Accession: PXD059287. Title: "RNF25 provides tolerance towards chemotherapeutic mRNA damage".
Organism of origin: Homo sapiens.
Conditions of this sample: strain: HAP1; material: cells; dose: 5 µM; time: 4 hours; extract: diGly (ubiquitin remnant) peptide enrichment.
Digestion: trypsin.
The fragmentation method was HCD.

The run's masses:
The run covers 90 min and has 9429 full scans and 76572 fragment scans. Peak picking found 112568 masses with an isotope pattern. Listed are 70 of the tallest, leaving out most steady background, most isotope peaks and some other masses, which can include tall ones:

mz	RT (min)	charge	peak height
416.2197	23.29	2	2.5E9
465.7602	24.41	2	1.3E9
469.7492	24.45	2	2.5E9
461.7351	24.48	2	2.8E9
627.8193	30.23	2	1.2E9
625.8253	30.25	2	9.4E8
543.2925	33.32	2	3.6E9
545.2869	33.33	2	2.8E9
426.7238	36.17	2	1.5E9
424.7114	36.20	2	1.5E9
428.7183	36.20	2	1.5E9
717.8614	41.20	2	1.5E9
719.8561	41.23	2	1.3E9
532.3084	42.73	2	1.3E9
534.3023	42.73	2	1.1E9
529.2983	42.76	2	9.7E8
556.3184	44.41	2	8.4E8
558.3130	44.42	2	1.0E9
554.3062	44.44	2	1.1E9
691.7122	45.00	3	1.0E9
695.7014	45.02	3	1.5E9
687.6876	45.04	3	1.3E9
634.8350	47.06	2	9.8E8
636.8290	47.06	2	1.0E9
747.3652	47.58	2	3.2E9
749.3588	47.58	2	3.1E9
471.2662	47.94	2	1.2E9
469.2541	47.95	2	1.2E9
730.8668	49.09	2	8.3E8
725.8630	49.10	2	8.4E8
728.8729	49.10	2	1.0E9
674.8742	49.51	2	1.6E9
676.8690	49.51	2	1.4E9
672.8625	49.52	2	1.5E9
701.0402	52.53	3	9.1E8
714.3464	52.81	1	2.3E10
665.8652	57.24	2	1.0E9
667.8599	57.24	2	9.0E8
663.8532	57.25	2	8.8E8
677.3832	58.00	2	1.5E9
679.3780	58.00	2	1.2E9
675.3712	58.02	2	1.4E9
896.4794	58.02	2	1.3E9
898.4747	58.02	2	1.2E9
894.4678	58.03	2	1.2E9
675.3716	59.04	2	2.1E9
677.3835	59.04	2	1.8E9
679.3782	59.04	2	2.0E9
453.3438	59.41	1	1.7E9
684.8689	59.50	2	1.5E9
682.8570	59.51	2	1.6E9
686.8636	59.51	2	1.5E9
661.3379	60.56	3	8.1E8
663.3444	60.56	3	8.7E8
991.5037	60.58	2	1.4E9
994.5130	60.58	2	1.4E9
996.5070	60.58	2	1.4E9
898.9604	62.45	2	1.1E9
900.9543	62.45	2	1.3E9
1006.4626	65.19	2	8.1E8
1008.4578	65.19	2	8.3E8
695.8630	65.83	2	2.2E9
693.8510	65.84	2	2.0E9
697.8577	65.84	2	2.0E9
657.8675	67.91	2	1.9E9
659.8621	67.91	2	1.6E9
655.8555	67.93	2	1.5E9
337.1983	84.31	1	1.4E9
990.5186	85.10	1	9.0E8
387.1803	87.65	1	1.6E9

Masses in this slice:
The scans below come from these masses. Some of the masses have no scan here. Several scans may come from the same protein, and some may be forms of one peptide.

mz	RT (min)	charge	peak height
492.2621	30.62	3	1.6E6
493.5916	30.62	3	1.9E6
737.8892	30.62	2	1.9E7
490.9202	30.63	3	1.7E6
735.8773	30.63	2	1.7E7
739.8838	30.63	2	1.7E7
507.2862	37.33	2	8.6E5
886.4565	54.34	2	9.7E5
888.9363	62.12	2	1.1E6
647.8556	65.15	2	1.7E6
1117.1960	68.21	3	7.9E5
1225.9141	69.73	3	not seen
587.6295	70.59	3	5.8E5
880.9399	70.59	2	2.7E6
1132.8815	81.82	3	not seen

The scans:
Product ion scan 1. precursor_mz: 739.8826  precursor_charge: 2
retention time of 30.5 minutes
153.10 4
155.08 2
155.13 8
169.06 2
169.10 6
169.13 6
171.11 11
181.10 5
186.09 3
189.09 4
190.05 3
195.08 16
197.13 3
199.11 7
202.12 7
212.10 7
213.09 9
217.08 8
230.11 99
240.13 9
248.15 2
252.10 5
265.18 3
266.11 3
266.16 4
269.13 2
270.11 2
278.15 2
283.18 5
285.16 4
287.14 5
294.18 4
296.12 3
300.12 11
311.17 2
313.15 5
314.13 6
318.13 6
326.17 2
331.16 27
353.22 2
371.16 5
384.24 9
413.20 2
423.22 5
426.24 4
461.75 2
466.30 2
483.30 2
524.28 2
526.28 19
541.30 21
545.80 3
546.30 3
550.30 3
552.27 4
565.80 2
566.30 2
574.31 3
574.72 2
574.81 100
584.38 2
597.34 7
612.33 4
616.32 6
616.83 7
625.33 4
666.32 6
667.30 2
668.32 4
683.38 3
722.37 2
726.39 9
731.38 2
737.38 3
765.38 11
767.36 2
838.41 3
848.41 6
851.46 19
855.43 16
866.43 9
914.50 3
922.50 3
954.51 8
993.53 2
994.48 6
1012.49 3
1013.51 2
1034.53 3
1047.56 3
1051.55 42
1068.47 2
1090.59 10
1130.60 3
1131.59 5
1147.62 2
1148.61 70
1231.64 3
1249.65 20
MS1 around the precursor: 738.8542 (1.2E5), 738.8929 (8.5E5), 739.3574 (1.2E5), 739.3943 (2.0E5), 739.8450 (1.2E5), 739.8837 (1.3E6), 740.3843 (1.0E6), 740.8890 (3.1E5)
Suggested sequence: TQTPPVEENVTQK(+8) [very high]
Peak assignments:
y1 155.13
internal PV-CO 169.13
internal TP-CO 171.11
internal TP-H2O 181.10
internal PV 197.13
internal TP 199.11
a2 202.12
b2-H2O 212.10
b2-NH3 213.09
b2 230.11
y2-H2O 265.18
y2-NH3 266.16
y2 283.18
internal PPV 294.18
b3-H2O 313.15
b3-NH3 314.13
internal PVE 326.17
b3 331.16
y3 384.24
internal PPVE 423.22
y4 483.30
y9²⁺ 526.28
internal PPVEE 552.27
y10-H2O²⁺ 565.80
y10-H2O²⁺ isotope 566.30
y10²⁺ 574.81
y5 597.34
y11-H2O²⁺ 616.32
y11-H2O²⁺ isotope 616.83
y11²⁺ 625.33
internal PVEENV 668.32
y6 726.39
y7 855.43
y8 954.51
y9-NH3 1034.53
y9 1051.55
y10-H2O 1130.60
y10 1148.61
y11-H2O 1231.64
y11 1249.65

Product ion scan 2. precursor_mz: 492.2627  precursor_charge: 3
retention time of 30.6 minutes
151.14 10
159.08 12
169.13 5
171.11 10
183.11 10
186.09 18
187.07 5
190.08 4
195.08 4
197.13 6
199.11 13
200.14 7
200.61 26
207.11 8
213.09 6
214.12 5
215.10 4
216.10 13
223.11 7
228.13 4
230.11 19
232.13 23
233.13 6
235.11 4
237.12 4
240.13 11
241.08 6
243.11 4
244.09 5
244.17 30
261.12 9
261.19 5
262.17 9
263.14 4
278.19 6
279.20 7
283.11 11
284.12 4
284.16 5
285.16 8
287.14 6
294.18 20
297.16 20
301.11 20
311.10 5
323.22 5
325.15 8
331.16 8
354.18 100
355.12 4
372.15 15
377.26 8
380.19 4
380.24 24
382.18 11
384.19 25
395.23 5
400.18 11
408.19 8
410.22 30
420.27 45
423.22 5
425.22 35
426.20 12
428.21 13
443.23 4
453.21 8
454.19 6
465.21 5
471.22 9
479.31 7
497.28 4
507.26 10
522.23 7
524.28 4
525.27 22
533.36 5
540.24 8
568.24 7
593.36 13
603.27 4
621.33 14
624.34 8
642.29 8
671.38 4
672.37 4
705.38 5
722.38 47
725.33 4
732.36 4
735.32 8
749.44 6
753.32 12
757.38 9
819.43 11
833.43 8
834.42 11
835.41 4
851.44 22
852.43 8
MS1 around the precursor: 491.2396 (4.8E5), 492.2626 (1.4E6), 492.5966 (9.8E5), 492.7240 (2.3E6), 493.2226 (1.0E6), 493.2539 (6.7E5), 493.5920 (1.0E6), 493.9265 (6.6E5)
Compared with scan 1, the neutral mass is about 3.98 Da lighter. The peaks in common include that scan's b2 and b3. Moved by the same mass: that scan's y1 to 151.14, y2 to 279.20, y3 to 380.24, y4 to 479.31, y5 to 593.36.
Suggested sequence: TQTPPVEENVTQK(+4) [very high]
Peak assignments:
y1 151.14
b2-NH3 213.09
b2 230.11
y2-H2O 261.19
y2-NH3 262.17
y2 279.20
b3 331.16
y3 380.24
b4 428.21
y4 479.31
a5 497.28
b5-H2O 507.26
y9²⁺ 524.28
b5 525.27
y5 593.36
b6 624.34
y6-NH3 705.38
y7-H2O 833.43
y7-NH3 834.42
y7 851.44

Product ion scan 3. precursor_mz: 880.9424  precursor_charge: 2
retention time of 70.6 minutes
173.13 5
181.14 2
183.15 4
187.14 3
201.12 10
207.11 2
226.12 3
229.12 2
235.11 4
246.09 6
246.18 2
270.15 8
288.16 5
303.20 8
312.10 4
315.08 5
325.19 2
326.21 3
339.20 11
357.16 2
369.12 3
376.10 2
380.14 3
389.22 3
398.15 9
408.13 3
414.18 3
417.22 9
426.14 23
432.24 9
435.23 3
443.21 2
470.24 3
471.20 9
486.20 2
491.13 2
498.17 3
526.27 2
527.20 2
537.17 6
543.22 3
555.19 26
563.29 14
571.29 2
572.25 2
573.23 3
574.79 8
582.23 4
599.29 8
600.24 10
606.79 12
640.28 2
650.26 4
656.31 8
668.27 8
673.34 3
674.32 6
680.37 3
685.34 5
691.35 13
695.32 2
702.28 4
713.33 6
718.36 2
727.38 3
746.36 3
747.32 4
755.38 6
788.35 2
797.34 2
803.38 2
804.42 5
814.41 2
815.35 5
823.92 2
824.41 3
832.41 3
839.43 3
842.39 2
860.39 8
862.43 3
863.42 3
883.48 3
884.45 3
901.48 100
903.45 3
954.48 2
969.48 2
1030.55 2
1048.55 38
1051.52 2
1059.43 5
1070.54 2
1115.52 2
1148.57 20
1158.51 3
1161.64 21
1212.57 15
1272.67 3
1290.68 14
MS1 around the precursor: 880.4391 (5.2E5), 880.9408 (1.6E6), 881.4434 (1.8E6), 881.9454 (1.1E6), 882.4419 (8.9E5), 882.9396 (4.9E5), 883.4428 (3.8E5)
Suggested sequence: C[+125.0477]K[+114.0429]ELFPIQMEGVK [high]
Peak assignments:
y2 246.18
y3 303.20
internal PIQ 339.20
y4 432.24
a2 443.21
internal PIQM 470.24
b2 471.20
y5 563.29
a3 572.25
b3-H2O 582.23
internal PIQME 599.29
b3 600.24
b9-H2O²⁺ 656.31
y6-H2O 673.34
y6-NH3 674.32
y6 691.35
b4-H2O 695.32
b4 713.33
y7 804.42
a5 832.41
b5-H2O 842.39
b5 860.39
y8-H2O 883.48
y8-NH3 884.45
y8 901.48
y9-H2O 1030.55
y9 1048.55
b7 1070.54
y10 1161.64
y11-H2O 1272.67
y11 1290.68

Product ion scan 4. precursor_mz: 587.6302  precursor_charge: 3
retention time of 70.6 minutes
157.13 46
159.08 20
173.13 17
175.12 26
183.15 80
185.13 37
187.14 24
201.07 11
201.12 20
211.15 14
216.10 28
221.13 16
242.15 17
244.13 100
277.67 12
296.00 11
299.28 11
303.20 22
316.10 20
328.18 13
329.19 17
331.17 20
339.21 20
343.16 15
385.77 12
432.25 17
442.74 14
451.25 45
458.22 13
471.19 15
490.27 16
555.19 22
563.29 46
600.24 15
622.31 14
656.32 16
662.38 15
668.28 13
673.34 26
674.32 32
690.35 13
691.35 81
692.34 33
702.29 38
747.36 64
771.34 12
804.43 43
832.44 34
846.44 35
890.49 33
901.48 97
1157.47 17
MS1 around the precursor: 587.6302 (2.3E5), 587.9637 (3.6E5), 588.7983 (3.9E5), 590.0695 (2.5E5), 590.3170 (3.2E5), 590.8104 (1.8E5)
Same neutral mass as scan 3, at another charge and at about the same time. The peaks in common include scan 3's b3, y3, y4, y5, y6, y7 and y8.
Suggested sequence: C[+125.0477]K[+114.0429]ELFPIQMEGVK [high]
Peak assignments:
a1 201.07
y3 303.20
internal PIQ 339.21
y4 432.25
y8²⁺ 451.25
y5 563.29
b3 600.24
b9-H2O²⁺ 656.32
y6-H2O 673.34
y6-NH3 674.32
y6 691.35
y7 804.43
y8 901.48

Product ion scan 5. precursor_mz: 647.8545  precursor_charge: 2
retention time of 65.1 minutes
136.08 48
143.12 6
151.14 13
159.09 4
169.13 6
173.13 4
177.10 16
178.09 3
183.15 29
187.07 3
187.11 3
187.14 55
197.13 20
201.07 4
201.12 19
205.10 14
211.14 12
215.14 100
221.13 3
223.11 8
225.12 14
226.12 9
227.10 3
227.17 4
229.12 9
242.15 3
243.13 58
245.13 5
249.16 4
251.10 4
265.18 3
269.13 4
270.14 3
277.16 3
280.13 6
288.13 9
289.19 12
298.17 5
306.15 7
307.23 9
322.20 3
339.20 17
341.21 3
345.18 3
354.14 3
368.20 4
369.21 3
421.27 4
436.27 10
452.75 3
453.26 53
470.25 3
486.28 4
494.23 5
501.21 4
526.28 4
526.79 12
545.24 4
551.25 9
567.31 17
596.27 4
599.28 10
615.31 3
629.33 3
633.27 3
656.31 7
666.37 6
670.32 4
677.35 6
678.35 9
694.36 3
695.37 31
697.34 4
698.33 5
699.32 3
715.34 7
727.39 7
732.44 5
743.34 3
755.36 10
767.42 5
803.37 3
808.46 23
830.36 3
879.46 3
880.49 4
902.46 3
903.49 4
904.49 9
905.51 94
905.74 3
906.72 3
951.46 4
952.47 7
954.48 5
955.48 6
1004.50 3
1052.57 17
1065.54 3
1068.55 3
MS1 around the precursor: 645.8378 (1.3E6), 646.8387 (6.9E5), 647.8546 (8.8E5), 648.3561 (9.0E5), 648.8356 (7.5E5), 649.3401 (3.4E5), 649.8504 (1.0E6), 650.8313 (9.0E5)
Suggested sequence: ELFPIQMEGVK(+4) [very high]
Peak assignments:
y1 151.14
internal PI-CO 183.15
internal EG 187.07
internal PI 211.14
a2 215.14
b2-H2O 225.12
internal IQ 242.15
b2 243.13
internal FP 245.13
y3 307.23
internal PIQ 339.20
y4 436.27
y8²⁺ 453.26
internal PIQM 470.25
y9²⁺ 526.79
y5 567.31
internal PIQMEG 656.31
y6-H2O 677.35
y6-NH3 678.35
y6 695.37
y7 808.46
y8 905.51
y9 1052.57

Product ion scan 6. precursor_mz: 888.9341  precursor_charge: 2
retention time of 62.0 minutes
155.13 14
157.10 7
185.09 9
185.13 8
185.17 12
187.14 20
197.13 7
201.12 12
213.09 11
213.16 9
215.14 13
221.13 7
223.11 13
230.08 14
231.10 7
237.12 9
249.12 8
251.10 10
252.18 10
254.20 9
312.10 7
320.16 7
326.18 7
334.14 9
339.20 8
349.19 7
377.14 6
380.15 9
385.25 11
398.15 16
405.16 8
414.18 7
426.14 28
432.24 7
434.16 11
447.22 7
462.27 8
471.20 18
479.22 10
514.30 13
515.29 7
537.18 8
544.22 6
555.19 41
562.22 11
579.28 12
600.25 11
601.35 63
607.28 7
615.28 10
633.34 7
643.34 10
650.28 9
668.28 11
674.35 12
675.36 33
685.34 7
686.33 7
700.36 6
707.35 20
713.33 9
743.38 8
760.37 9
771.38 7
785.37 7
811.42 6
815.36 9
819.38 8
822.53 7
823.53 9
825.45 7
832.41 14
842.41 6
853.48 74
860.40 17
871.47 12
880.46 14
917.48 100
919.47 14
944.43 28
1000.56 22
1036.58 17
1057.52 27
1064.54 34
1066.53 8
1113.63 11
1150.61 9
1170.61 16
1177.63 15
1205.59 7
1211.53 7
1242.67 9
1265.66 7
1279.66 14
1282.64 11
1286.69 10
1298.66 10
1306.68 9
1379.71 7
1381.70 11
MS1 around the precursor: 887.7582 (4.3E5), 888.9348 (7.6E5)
Against scan 3, this peptide measures about 15.98 Da heavier. Recurring here: that scan's b2, b3, b4, b5 and y4. Moved by the same mass: scan 3's y5 to 579.28, y8 to 917.48, y9 to 1064.54, y10 to 1177.63, y11 to 1306.68.
Suggested sequence: C[+125.0477]K[+114.0429]ELFPIQM[+15.9949]EGVK [high]
Peak assignments:
y4 432.24
b2 471.20
y5 579.28
b3 600.25
y6-CH4SO 643.34
a4 685.34
y6 707.35
b4 713.33
y8-CH4SO 853.48
b5 860.40
y8 917.48
y9-CH4SO 1000.56
y9 1064.54
y10-CH4SO 1113.63
y10 1177.63
y11-CH4SO 1242.67
y11 1306.68

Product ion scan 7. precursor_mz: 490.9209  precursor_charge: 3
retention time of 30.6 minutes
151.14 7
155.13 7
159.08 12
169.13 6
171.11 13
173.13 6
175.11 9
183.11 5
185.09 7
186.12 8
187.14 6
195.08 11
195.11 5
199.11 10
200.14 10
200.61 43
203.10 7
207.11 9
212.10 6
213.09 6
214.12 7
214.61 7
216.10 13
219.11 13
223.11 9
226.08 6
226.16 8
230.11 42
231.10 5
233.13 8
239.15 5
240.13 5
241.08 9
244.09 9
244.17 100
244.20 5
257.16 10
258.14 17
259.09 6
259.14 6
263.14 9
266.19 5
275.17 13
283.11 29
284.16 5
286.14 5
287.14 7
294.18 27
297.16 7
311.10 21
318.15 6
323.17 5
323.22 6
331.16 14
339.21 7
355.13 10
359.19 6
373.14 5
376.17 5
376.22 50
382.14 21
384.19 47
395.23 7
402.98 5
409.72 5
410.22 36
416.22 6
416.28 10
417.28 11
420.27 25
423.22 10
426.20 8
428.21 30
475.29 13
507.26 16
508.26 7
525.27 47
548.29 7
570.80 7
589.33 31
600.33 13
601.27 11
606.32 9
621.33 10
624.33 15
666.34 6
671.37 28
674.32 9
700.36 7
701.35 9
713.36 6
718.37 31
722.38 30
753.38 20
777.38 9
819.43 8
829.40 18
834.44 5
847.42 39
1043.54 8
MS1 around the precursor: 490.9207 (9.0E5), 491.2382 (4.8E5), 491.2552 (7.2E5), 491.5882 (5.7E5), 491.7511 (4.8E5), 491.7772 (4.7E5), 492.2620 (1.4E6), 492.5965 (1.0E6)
Relative to scan 2, the neutral mass is about 4.03 Da lighter. Shared peaks include that scan's b2, b3, b4, b5 and b6. Shifted by that mass: that scan's y2 to 275.17, y3 to 376.22, y4 to 475.29, y5 to 589.33, y7 to 847.42.
Suggested sequence: TQTPPVEENVTQK [very high]
Peak assignments:
b2-H2O 212.10
b2-NH3 213.09
b2 230.11
y2-H2O 257.16
y2-NH3 258.14
y2 275.17
internal PPV 294.18
b3 331.16
internal EEN-H2O 355.13
y3-NH3 359.19
internal EEN 373.14
y3 376.22
internal TPPV 395.23
internal PPVE 423.22
b4 428.21
y4 475.29
b5-H2O 507.26
b5 525.27
y10²⁺ 570.80
y5 589.33
b6-H2O 606.32
y11²⁺ 621.33
b6 624.33
y6-H2O 700.36
y6-NH3 701.35
y6 718.37
b7 753.38
y7-H2O 829.40
y7 847.42
y9 1043.54

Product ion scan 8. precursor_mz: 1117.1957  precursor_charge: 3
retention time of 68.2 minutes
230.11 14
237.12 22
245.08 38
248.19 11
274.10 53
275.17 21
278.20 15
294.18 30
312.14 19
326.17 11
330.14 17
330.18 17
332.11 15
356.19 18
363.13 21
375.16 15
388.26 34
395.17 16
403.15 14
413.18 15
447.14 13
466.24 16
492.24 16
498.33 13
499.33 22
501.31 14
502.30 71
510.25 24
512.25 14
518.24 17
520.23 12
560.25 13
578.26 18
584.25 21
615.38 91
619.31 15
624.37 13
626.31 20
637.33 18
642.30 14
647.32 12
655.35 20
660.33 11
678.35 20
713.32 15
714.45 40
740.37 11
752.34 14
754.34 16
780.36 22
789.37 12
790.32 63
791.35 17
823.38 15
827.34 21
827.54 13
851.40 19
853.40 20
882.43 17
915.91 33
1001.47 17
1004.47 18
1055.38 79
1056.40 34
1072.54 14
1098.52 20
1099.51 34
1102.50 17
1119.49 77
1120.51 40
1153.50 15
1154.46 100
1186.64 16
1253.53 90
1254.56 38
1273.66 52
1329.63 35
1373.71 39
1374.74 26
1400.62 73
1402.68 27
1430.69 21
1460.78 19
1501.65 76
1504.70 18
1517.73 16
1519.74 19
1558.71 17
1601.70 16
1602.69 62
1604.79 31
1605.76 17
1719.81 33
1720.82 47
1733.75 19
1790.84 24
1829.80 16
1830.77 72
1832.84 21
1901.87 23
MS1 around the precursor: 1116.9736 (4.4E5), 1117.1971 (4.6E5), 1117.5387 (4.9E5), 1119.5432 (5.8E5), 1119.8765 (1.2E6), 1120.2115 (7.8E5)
Suggested sequence: K(gg)SPDLGEYDPLTQADSDESEDDLVLNLQK via the M+1 peak [very high]
Peak assignments:
internal ADS 274.10
y2 275.17
internal PDL 326.17
b2 330.18
internal SDE 332.11
internal NLQ 356.19
y3 388.26
y4 502.30
b9²⁺ 560.25
y5 615.38
internal PLTQAD 626.31
y11²⁺ 637.33
b5 655.35
y6 714.45
y7 827.54
y15-H2O²⁺ 851.40
y18-H2O²⁺ 1001.47
b8 1004.47
b9 1119.49
y10 1186.64
y11 1273.66
b11 1329.63
y12 1402.68
b12 1430.69
y13 1517.73
b13 1558.71
y14 1604.79
y15 1719.81
y15 isotope 1720.82
y16 1790.84
y17-NH3 1901.87

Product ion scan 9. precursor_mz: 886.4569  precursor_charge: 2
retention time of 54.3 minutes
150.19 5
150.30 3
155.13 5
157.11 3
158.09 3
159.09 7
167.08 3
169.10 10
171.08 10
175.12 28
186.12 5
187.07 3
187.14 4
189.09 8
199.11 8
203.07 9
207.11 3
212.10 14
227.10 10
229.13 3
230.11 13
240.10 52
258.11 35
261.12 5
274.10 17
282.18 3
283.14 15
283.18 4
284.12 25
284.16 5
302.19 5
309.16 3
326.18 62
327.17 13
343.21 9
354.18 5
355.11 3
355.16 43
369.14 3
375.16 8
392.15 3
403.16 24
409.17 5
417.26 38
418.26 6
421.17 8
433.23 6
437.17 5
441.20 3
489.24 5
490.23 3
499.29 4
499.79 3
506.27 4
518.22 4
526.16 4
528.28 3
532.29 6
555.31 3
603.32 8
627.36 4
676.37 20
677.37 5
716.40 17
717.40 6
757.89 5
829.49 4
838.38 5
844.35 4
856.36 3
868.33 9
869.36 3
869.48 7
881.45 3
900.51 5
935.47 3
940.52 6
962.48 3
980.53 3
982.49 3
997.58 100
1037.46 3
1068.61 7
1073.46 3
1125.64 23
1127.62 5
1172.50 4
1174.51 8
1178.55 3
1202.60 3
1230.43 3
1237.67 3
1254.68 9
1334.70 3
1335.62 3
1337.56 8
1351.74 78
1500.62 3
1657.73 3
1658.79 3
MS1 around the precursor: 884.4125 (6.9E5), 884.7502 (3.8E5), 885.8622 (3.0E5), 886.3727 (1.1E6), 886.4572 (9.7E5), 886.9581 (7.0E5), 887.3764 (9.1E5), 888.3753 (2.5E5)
Suggested sequence: (ac)-AGSYPEGAPAILADK(gg)R [very high]
Peak assignments:
y1-H2O 157.11
y1-NH3 158.09
internal AP 169.10
b2 171.08
y1 175.12
internal EG 187.07
internal PE-CO 199.11
internal PE 227.10
a3 230.11
b3-H2O 240.10
b3 258.11
internal YP 261.12
internal PAI 282.18
internal PEG 284.12
internal PEGA 355.16
b4-H2O 403.16
y2 417.26
b4 421.17
a5 490.23
y8²⁺ 499.29
b5 518.22
y3 532.29
y4 603.32
y12²⁺ 676.37
y5 716.40
y13²⁺ 757.89
y6 829.49
y8 997.58
y9 1068.61
y10 1125.64
y11-NH3 1237.67
y11 1254.68
y12-NH3 1334.70
y12 1351.74

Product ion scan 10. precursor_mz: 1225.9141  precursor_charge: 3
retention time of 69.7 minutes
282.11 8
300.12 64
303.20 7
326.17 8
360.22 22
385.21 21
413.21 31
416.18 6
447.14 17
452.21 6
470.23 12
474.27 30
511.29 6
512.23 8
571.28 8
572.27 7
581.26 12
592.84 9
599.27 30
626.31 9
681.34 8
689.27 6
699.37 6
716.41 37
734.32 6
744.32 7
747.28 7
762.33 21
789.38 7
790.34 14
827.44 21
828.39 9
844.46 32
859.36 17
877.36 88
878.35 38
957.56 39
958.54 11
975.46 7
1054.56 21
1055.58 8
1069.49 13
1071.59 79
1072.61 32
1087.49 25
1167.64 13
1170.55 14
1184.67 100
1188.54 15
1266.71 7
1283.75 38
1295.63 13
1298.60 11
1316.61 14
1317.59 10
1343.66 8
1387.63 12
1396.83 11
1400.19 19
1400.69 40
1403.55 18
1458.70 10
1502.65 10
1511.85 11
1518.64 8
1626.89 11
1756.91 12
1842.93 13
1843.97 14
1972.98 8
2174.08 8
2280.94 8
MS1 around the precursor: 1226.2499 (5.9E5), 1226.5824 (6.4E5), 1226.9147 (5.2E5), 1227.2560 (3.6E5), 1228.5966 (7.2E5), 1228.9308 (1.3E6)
Suggested sequence: SPDLGEYDPLTQADSDESEDDLVLNLQK(gg)NGGVK [very high]
Peak assignments:
b3-H2O 282.11
b3 300.12
y3 303.20
internal PDL 326.17
y4 360.22
a4 385.21
b4 413.21
internal TQAD 416.18
internal DSDE 447.14
b5-H2O 452.21
b5 470.23
y5 474.27
internal PLTQA 511.29
b6-H2O 581.26
y10²⁺ 592.84
b6 599.27
internal PLTQAD 626.31
y6-NH3 699.37
y6 716.41
b7-H2O 744.32
b7 762.33
y7-NH3 827.44
y7 844.46
b8-H2O 859.36
b8 877.36
y8 957.56
y9-NH3 1054.56
b10-H2O 1069.49
y9 1071.59
b10 1087.49
y10-NH3 1167.64
b11-H2O 1170.55
y10 1184.67
b11 1188.54
y11-NH3 1266.71
y11 1283.75
b12-H2O 1298.60
b12 1316.61
b13 1387.63
y12 1396.83
y25²⁺ 1400.19
y25²⁺ isotope 1400.69
b14 1502.65
y13 1511.85
y14 1626.89
y16 1842.93
y19 2174.08

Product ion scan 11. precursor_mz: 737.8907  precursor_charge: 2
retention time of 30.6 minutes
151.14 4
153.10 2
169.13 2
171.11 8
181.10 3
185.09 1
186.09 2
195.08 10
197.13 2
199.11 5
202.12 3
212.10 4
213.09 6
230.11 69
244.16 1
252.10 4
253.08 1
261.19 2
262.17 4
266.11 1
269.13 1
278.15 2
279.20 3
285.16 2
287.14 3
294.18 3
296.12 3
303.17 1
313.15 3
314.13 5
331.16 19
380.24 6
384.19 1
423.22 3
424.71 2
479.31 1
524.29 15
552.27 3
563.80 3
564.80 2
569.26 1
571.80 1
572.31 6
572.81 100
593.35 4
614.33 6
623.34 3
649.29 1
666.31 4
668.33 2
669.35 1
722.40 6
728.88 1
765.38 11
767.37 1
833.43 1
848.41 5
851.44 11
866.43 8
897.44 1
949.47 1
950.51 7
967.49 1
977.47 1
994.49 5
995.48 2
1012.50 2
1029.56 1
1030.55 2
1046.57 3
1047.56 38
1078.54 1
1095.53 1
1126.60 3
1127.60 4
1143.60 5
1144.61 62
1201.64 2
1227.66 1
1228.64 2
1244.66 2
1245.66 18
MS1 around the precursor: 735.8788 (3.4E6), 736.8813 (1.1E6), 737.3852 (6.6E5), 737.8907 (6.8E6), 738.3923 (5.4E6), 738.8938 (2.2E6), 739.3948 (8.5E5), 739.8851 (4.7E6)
Same neutral mass as scan 2, in a different charge state and at about the same time. Shared peaks include that scan's b3, y1, y2, y3, y4, y5, y7 and y9²⁺.
Suggested sequence: TQTPPVEENVTQK(+4) [very high]
Peak assignments:
y1 151.14
internal PV-CO 169.13
internal TP-CO 171.11
internal TP-H2O 181.10
internal PV 197.13
internal TP 199.11
a2 202.12
b2-H2O 212.10
b2-NH3 213.09
b2 230.11
y2-H2O 261.19
y2-NH3 262.17
y2 279.20
internal PPV 294.18
a3 303.17
b3-H2O 313.15
b3-NH3 314.13
b3 331.16
y3 380.24
internal PPVE 423.22
y4 479.31
y9²⁺ 524.29
internal PPVEE 552.27
y10-H2O²⁺ 563.80
internal PVEEN 569.26
y10²⁺ 572.81
y5 593.35
y11-H2O²⁺ 614.33
y11²⁺ 623.34
internal PPVEEN 666.31
internal PVEENV 668.33
y6 722.40
prec-H2O²⁺ 728.88
y7-H2O 833.43
y7 851.44
y8 950.51
y9-H2O 1029.56
y9 1047.56
b10 1095.53
y10-H2O 1126.60
y10-NH3 1127.60
y10 1144.61
y11-H2O 1227.66
y11-NH3 1228.64
y11 1245.66

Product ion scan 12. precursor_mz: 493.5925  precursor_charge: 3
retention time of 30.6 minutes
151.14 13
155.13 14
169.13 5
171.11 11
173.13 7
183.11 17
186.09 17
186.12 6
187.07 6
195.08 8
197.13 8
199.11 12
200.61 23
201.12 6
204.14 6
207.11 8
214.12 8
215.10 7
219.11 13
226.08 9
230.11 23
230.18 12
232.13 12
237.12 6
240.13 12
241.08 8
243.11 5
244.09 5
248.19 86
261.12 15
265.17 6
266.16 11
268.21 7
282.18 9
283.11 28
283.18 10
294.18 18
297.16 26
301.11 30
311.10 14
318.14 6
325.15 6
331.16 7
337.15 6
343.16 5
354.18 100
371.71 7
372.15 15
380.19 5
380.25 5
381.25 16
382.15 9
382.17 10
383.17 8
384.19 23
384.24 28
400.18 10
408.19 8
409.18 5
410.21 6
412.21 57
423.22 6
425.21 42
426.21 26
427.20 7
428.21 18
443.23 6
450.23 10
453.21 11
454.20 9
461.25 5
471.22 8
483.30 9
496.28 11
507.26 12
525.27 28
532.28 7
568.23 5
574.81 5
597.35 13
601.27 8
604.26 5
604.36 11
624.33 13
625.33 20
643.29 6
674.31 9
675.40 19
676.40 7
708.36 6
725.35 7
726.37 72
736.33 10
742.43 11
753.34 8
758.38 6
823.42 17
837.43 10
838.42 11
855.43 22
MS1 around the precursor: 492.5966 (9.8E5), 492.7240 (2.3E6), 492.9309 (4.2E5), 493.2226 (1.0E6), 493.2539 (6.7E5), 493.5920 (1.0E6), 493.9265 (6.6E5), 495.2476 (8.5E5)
Same neutral mass as scan 1, at another charge and at about the same time. Recurring here: that scan's y1, y2, y3, y4, y5, y7, y10²⁺ and y11²⁺.
Suggested sequence: TQTPPVEENVTQK(+8) [very high]
Peak assignments:
y1 155.13
b2 230.11
y2-H2O 265.17
y2-NH3 266.16
y2 283.18
b3 331.16
y3 384.24
b4-H2O 410.21
b4 428.21
y4 483.30
b5-H2O 507.26
b5 525.27
y10²⁺ 574.81
y5 597.35
b6 624.33
y11²⁺ 625.33
y7-H2O 837.43
y7 855.43

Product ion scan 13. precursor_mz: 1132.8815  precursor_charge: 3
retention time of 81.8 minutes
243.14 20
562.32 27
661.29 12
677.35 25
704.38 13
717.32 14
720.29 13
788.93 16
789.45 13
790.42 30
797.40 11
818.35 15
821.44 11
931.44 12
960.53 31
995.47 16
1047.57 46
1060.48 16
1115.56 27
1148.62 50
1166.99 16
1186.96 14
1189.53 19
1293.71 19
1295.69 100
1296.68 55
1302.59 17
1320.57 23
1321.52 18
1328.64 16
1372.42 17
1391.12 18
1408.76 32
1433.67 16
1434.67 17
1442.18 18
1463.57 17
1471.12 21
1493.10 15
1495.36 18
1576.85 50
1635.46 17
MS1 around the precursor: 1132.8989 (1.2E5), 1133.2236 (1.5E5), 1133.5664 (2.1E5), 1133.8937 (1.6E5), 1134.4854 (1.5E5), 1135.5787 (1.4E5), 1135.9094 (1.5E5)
Suggested sequence: K(gg)TTDEELEEMLESGNPAIFTSGIIDSQISK [very high]
Peak assignments:
internal EL 243.14
y5 562.32
y6 677.35
b11²⁺ 717.32
y15²⁺ 788.93
y7 790.42
b6 818.35
b7 931.44
y9 960.53
y10 1047.57
b8 1060.48
y11 1148.62
b9 1189.53
y12 1295.69
b10 1320.57
y13 1408.76
b11 1433.67
b11 isotope 1434.67
y15 1576.85

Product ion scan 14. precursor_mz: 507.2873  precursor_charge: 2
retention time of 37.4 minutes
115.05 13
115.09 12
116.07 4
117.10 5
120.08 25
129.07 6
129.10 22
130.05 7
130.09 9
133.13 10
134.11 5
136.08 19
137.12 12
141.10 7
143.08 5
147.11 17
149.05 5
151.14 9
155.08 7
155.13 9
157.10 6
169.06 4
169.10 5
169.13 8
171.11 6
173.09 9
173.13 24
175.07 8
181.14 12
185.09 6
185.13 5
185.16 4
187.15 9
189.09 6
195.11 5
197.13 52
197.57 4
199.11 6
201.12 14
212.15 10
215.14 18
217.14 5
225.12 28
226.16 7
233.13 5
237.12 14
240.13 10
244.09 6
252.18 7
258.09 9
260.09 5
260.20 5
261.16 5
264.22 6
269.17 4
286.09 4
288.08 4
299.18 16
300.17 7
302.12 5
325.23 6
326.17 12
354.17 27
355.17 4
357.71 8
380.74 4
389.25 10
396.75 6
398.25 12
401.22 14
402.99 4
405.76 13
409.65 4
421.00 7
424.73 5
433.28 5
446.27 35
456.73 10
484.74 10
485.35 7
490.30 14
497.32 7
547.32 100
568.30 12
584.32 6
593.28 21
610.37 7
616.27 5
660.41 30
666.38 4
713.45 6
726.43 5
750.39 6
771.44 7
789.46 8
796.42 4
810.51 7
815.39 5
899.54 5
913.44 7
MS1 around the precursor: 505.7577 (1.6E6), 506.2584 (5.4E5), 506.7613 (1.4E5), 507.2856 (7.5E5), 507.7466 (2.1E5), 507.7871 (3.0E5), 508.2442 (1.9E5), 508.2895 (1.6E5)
Suggested sequence: (pyro)-QLEITGK(gg)K [very high]
Peak assignments:
y1-H2O 129.10
y1-NH3 130.09
y1 147.11
a2 197.13
b2 225.12
a3 326.17
b3 354.17
y2 389.25
internal TGK(gg) 401.22
y3 446.27
y4 547.32
b5 568.30
y5 660.41
y6-H2O 771.44

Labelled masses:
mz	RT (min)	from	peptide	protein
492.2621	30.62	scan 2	TQTPPVEENVTQK(+4)	METTL2B
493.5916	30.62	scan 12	TQTPPVEENVTQK(+8)	METTL2B
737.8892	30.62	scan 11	TQTPPVEENVTQK(+4)	METTL2B
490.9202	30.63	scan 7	TQTPPVEENVTQK	METTL2B
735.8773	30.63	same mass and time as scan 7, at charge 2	TQTPPVEENVTQK	METTL2B
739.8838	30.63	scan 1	TQTPPVEENVTQK(+8)	METTL2B
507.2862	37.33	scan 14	(pyro)-QLEITGK(gg)K	STX3
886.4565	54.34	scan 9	(ac)-AGSYPEGAPAILADK(gg)R	METTL2B
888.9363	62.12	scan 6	C[+125.0477]K[+114.0429]ELFPIQM[+15.9949]EGVK	TOMM40
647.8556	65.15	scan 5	ELFPIQMEGVK(+4)	TOMM40
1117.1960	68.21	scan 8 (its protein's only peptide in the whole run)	K(gg)SPDLGEYDPLTQADSDESEDDLVLNLQK via the M+1 peak	FAM234B (rests on one peptide)
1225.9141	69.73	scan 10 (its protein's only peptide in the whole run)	SPDLGEYDPLTQADSDESEDDLVLNLQK(gg)NGGVK	FAM234B (rests on one peptide)
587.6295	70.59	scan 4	C[+125.0477]K[+114.0429]ELFPIQMEGVK	TOMM40
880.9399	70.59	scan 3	C[+125.0477]K[+114.0429]ELFPIQMEGVK	TOMM40
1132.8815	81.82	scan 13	K(gg)TTDEELEEMLESGNPAIFTSGIIDSQISK	STX3

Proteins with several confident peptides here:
- Scans 1, 2, 7, 9, 11 and 12: 2 peptides of tRNA N(3)-cytidine methyltransferase METTL2B (METTL2B, Q6P1Q9). These scans cover residues 2-17 and 152-164 of its 378 residues.
- Scans 3, 4, 5 and 6: 2 peptides of Mitochondrial import receptor subunit TOM40 homolog (TOMM40, O96008). These scans cover residues 90-102 of its 361 residues.
- Scans 8 and 10: 2 peptides of Protein FAM234B (FAM234B, A2RU67). These scans cover residues 15-48 of its 622 residues.
- Scans 13 and 14: 2 peptides of Syntaxin-3 (STX3, Q13277). These scans cover residues 152-188 of its 289 residues.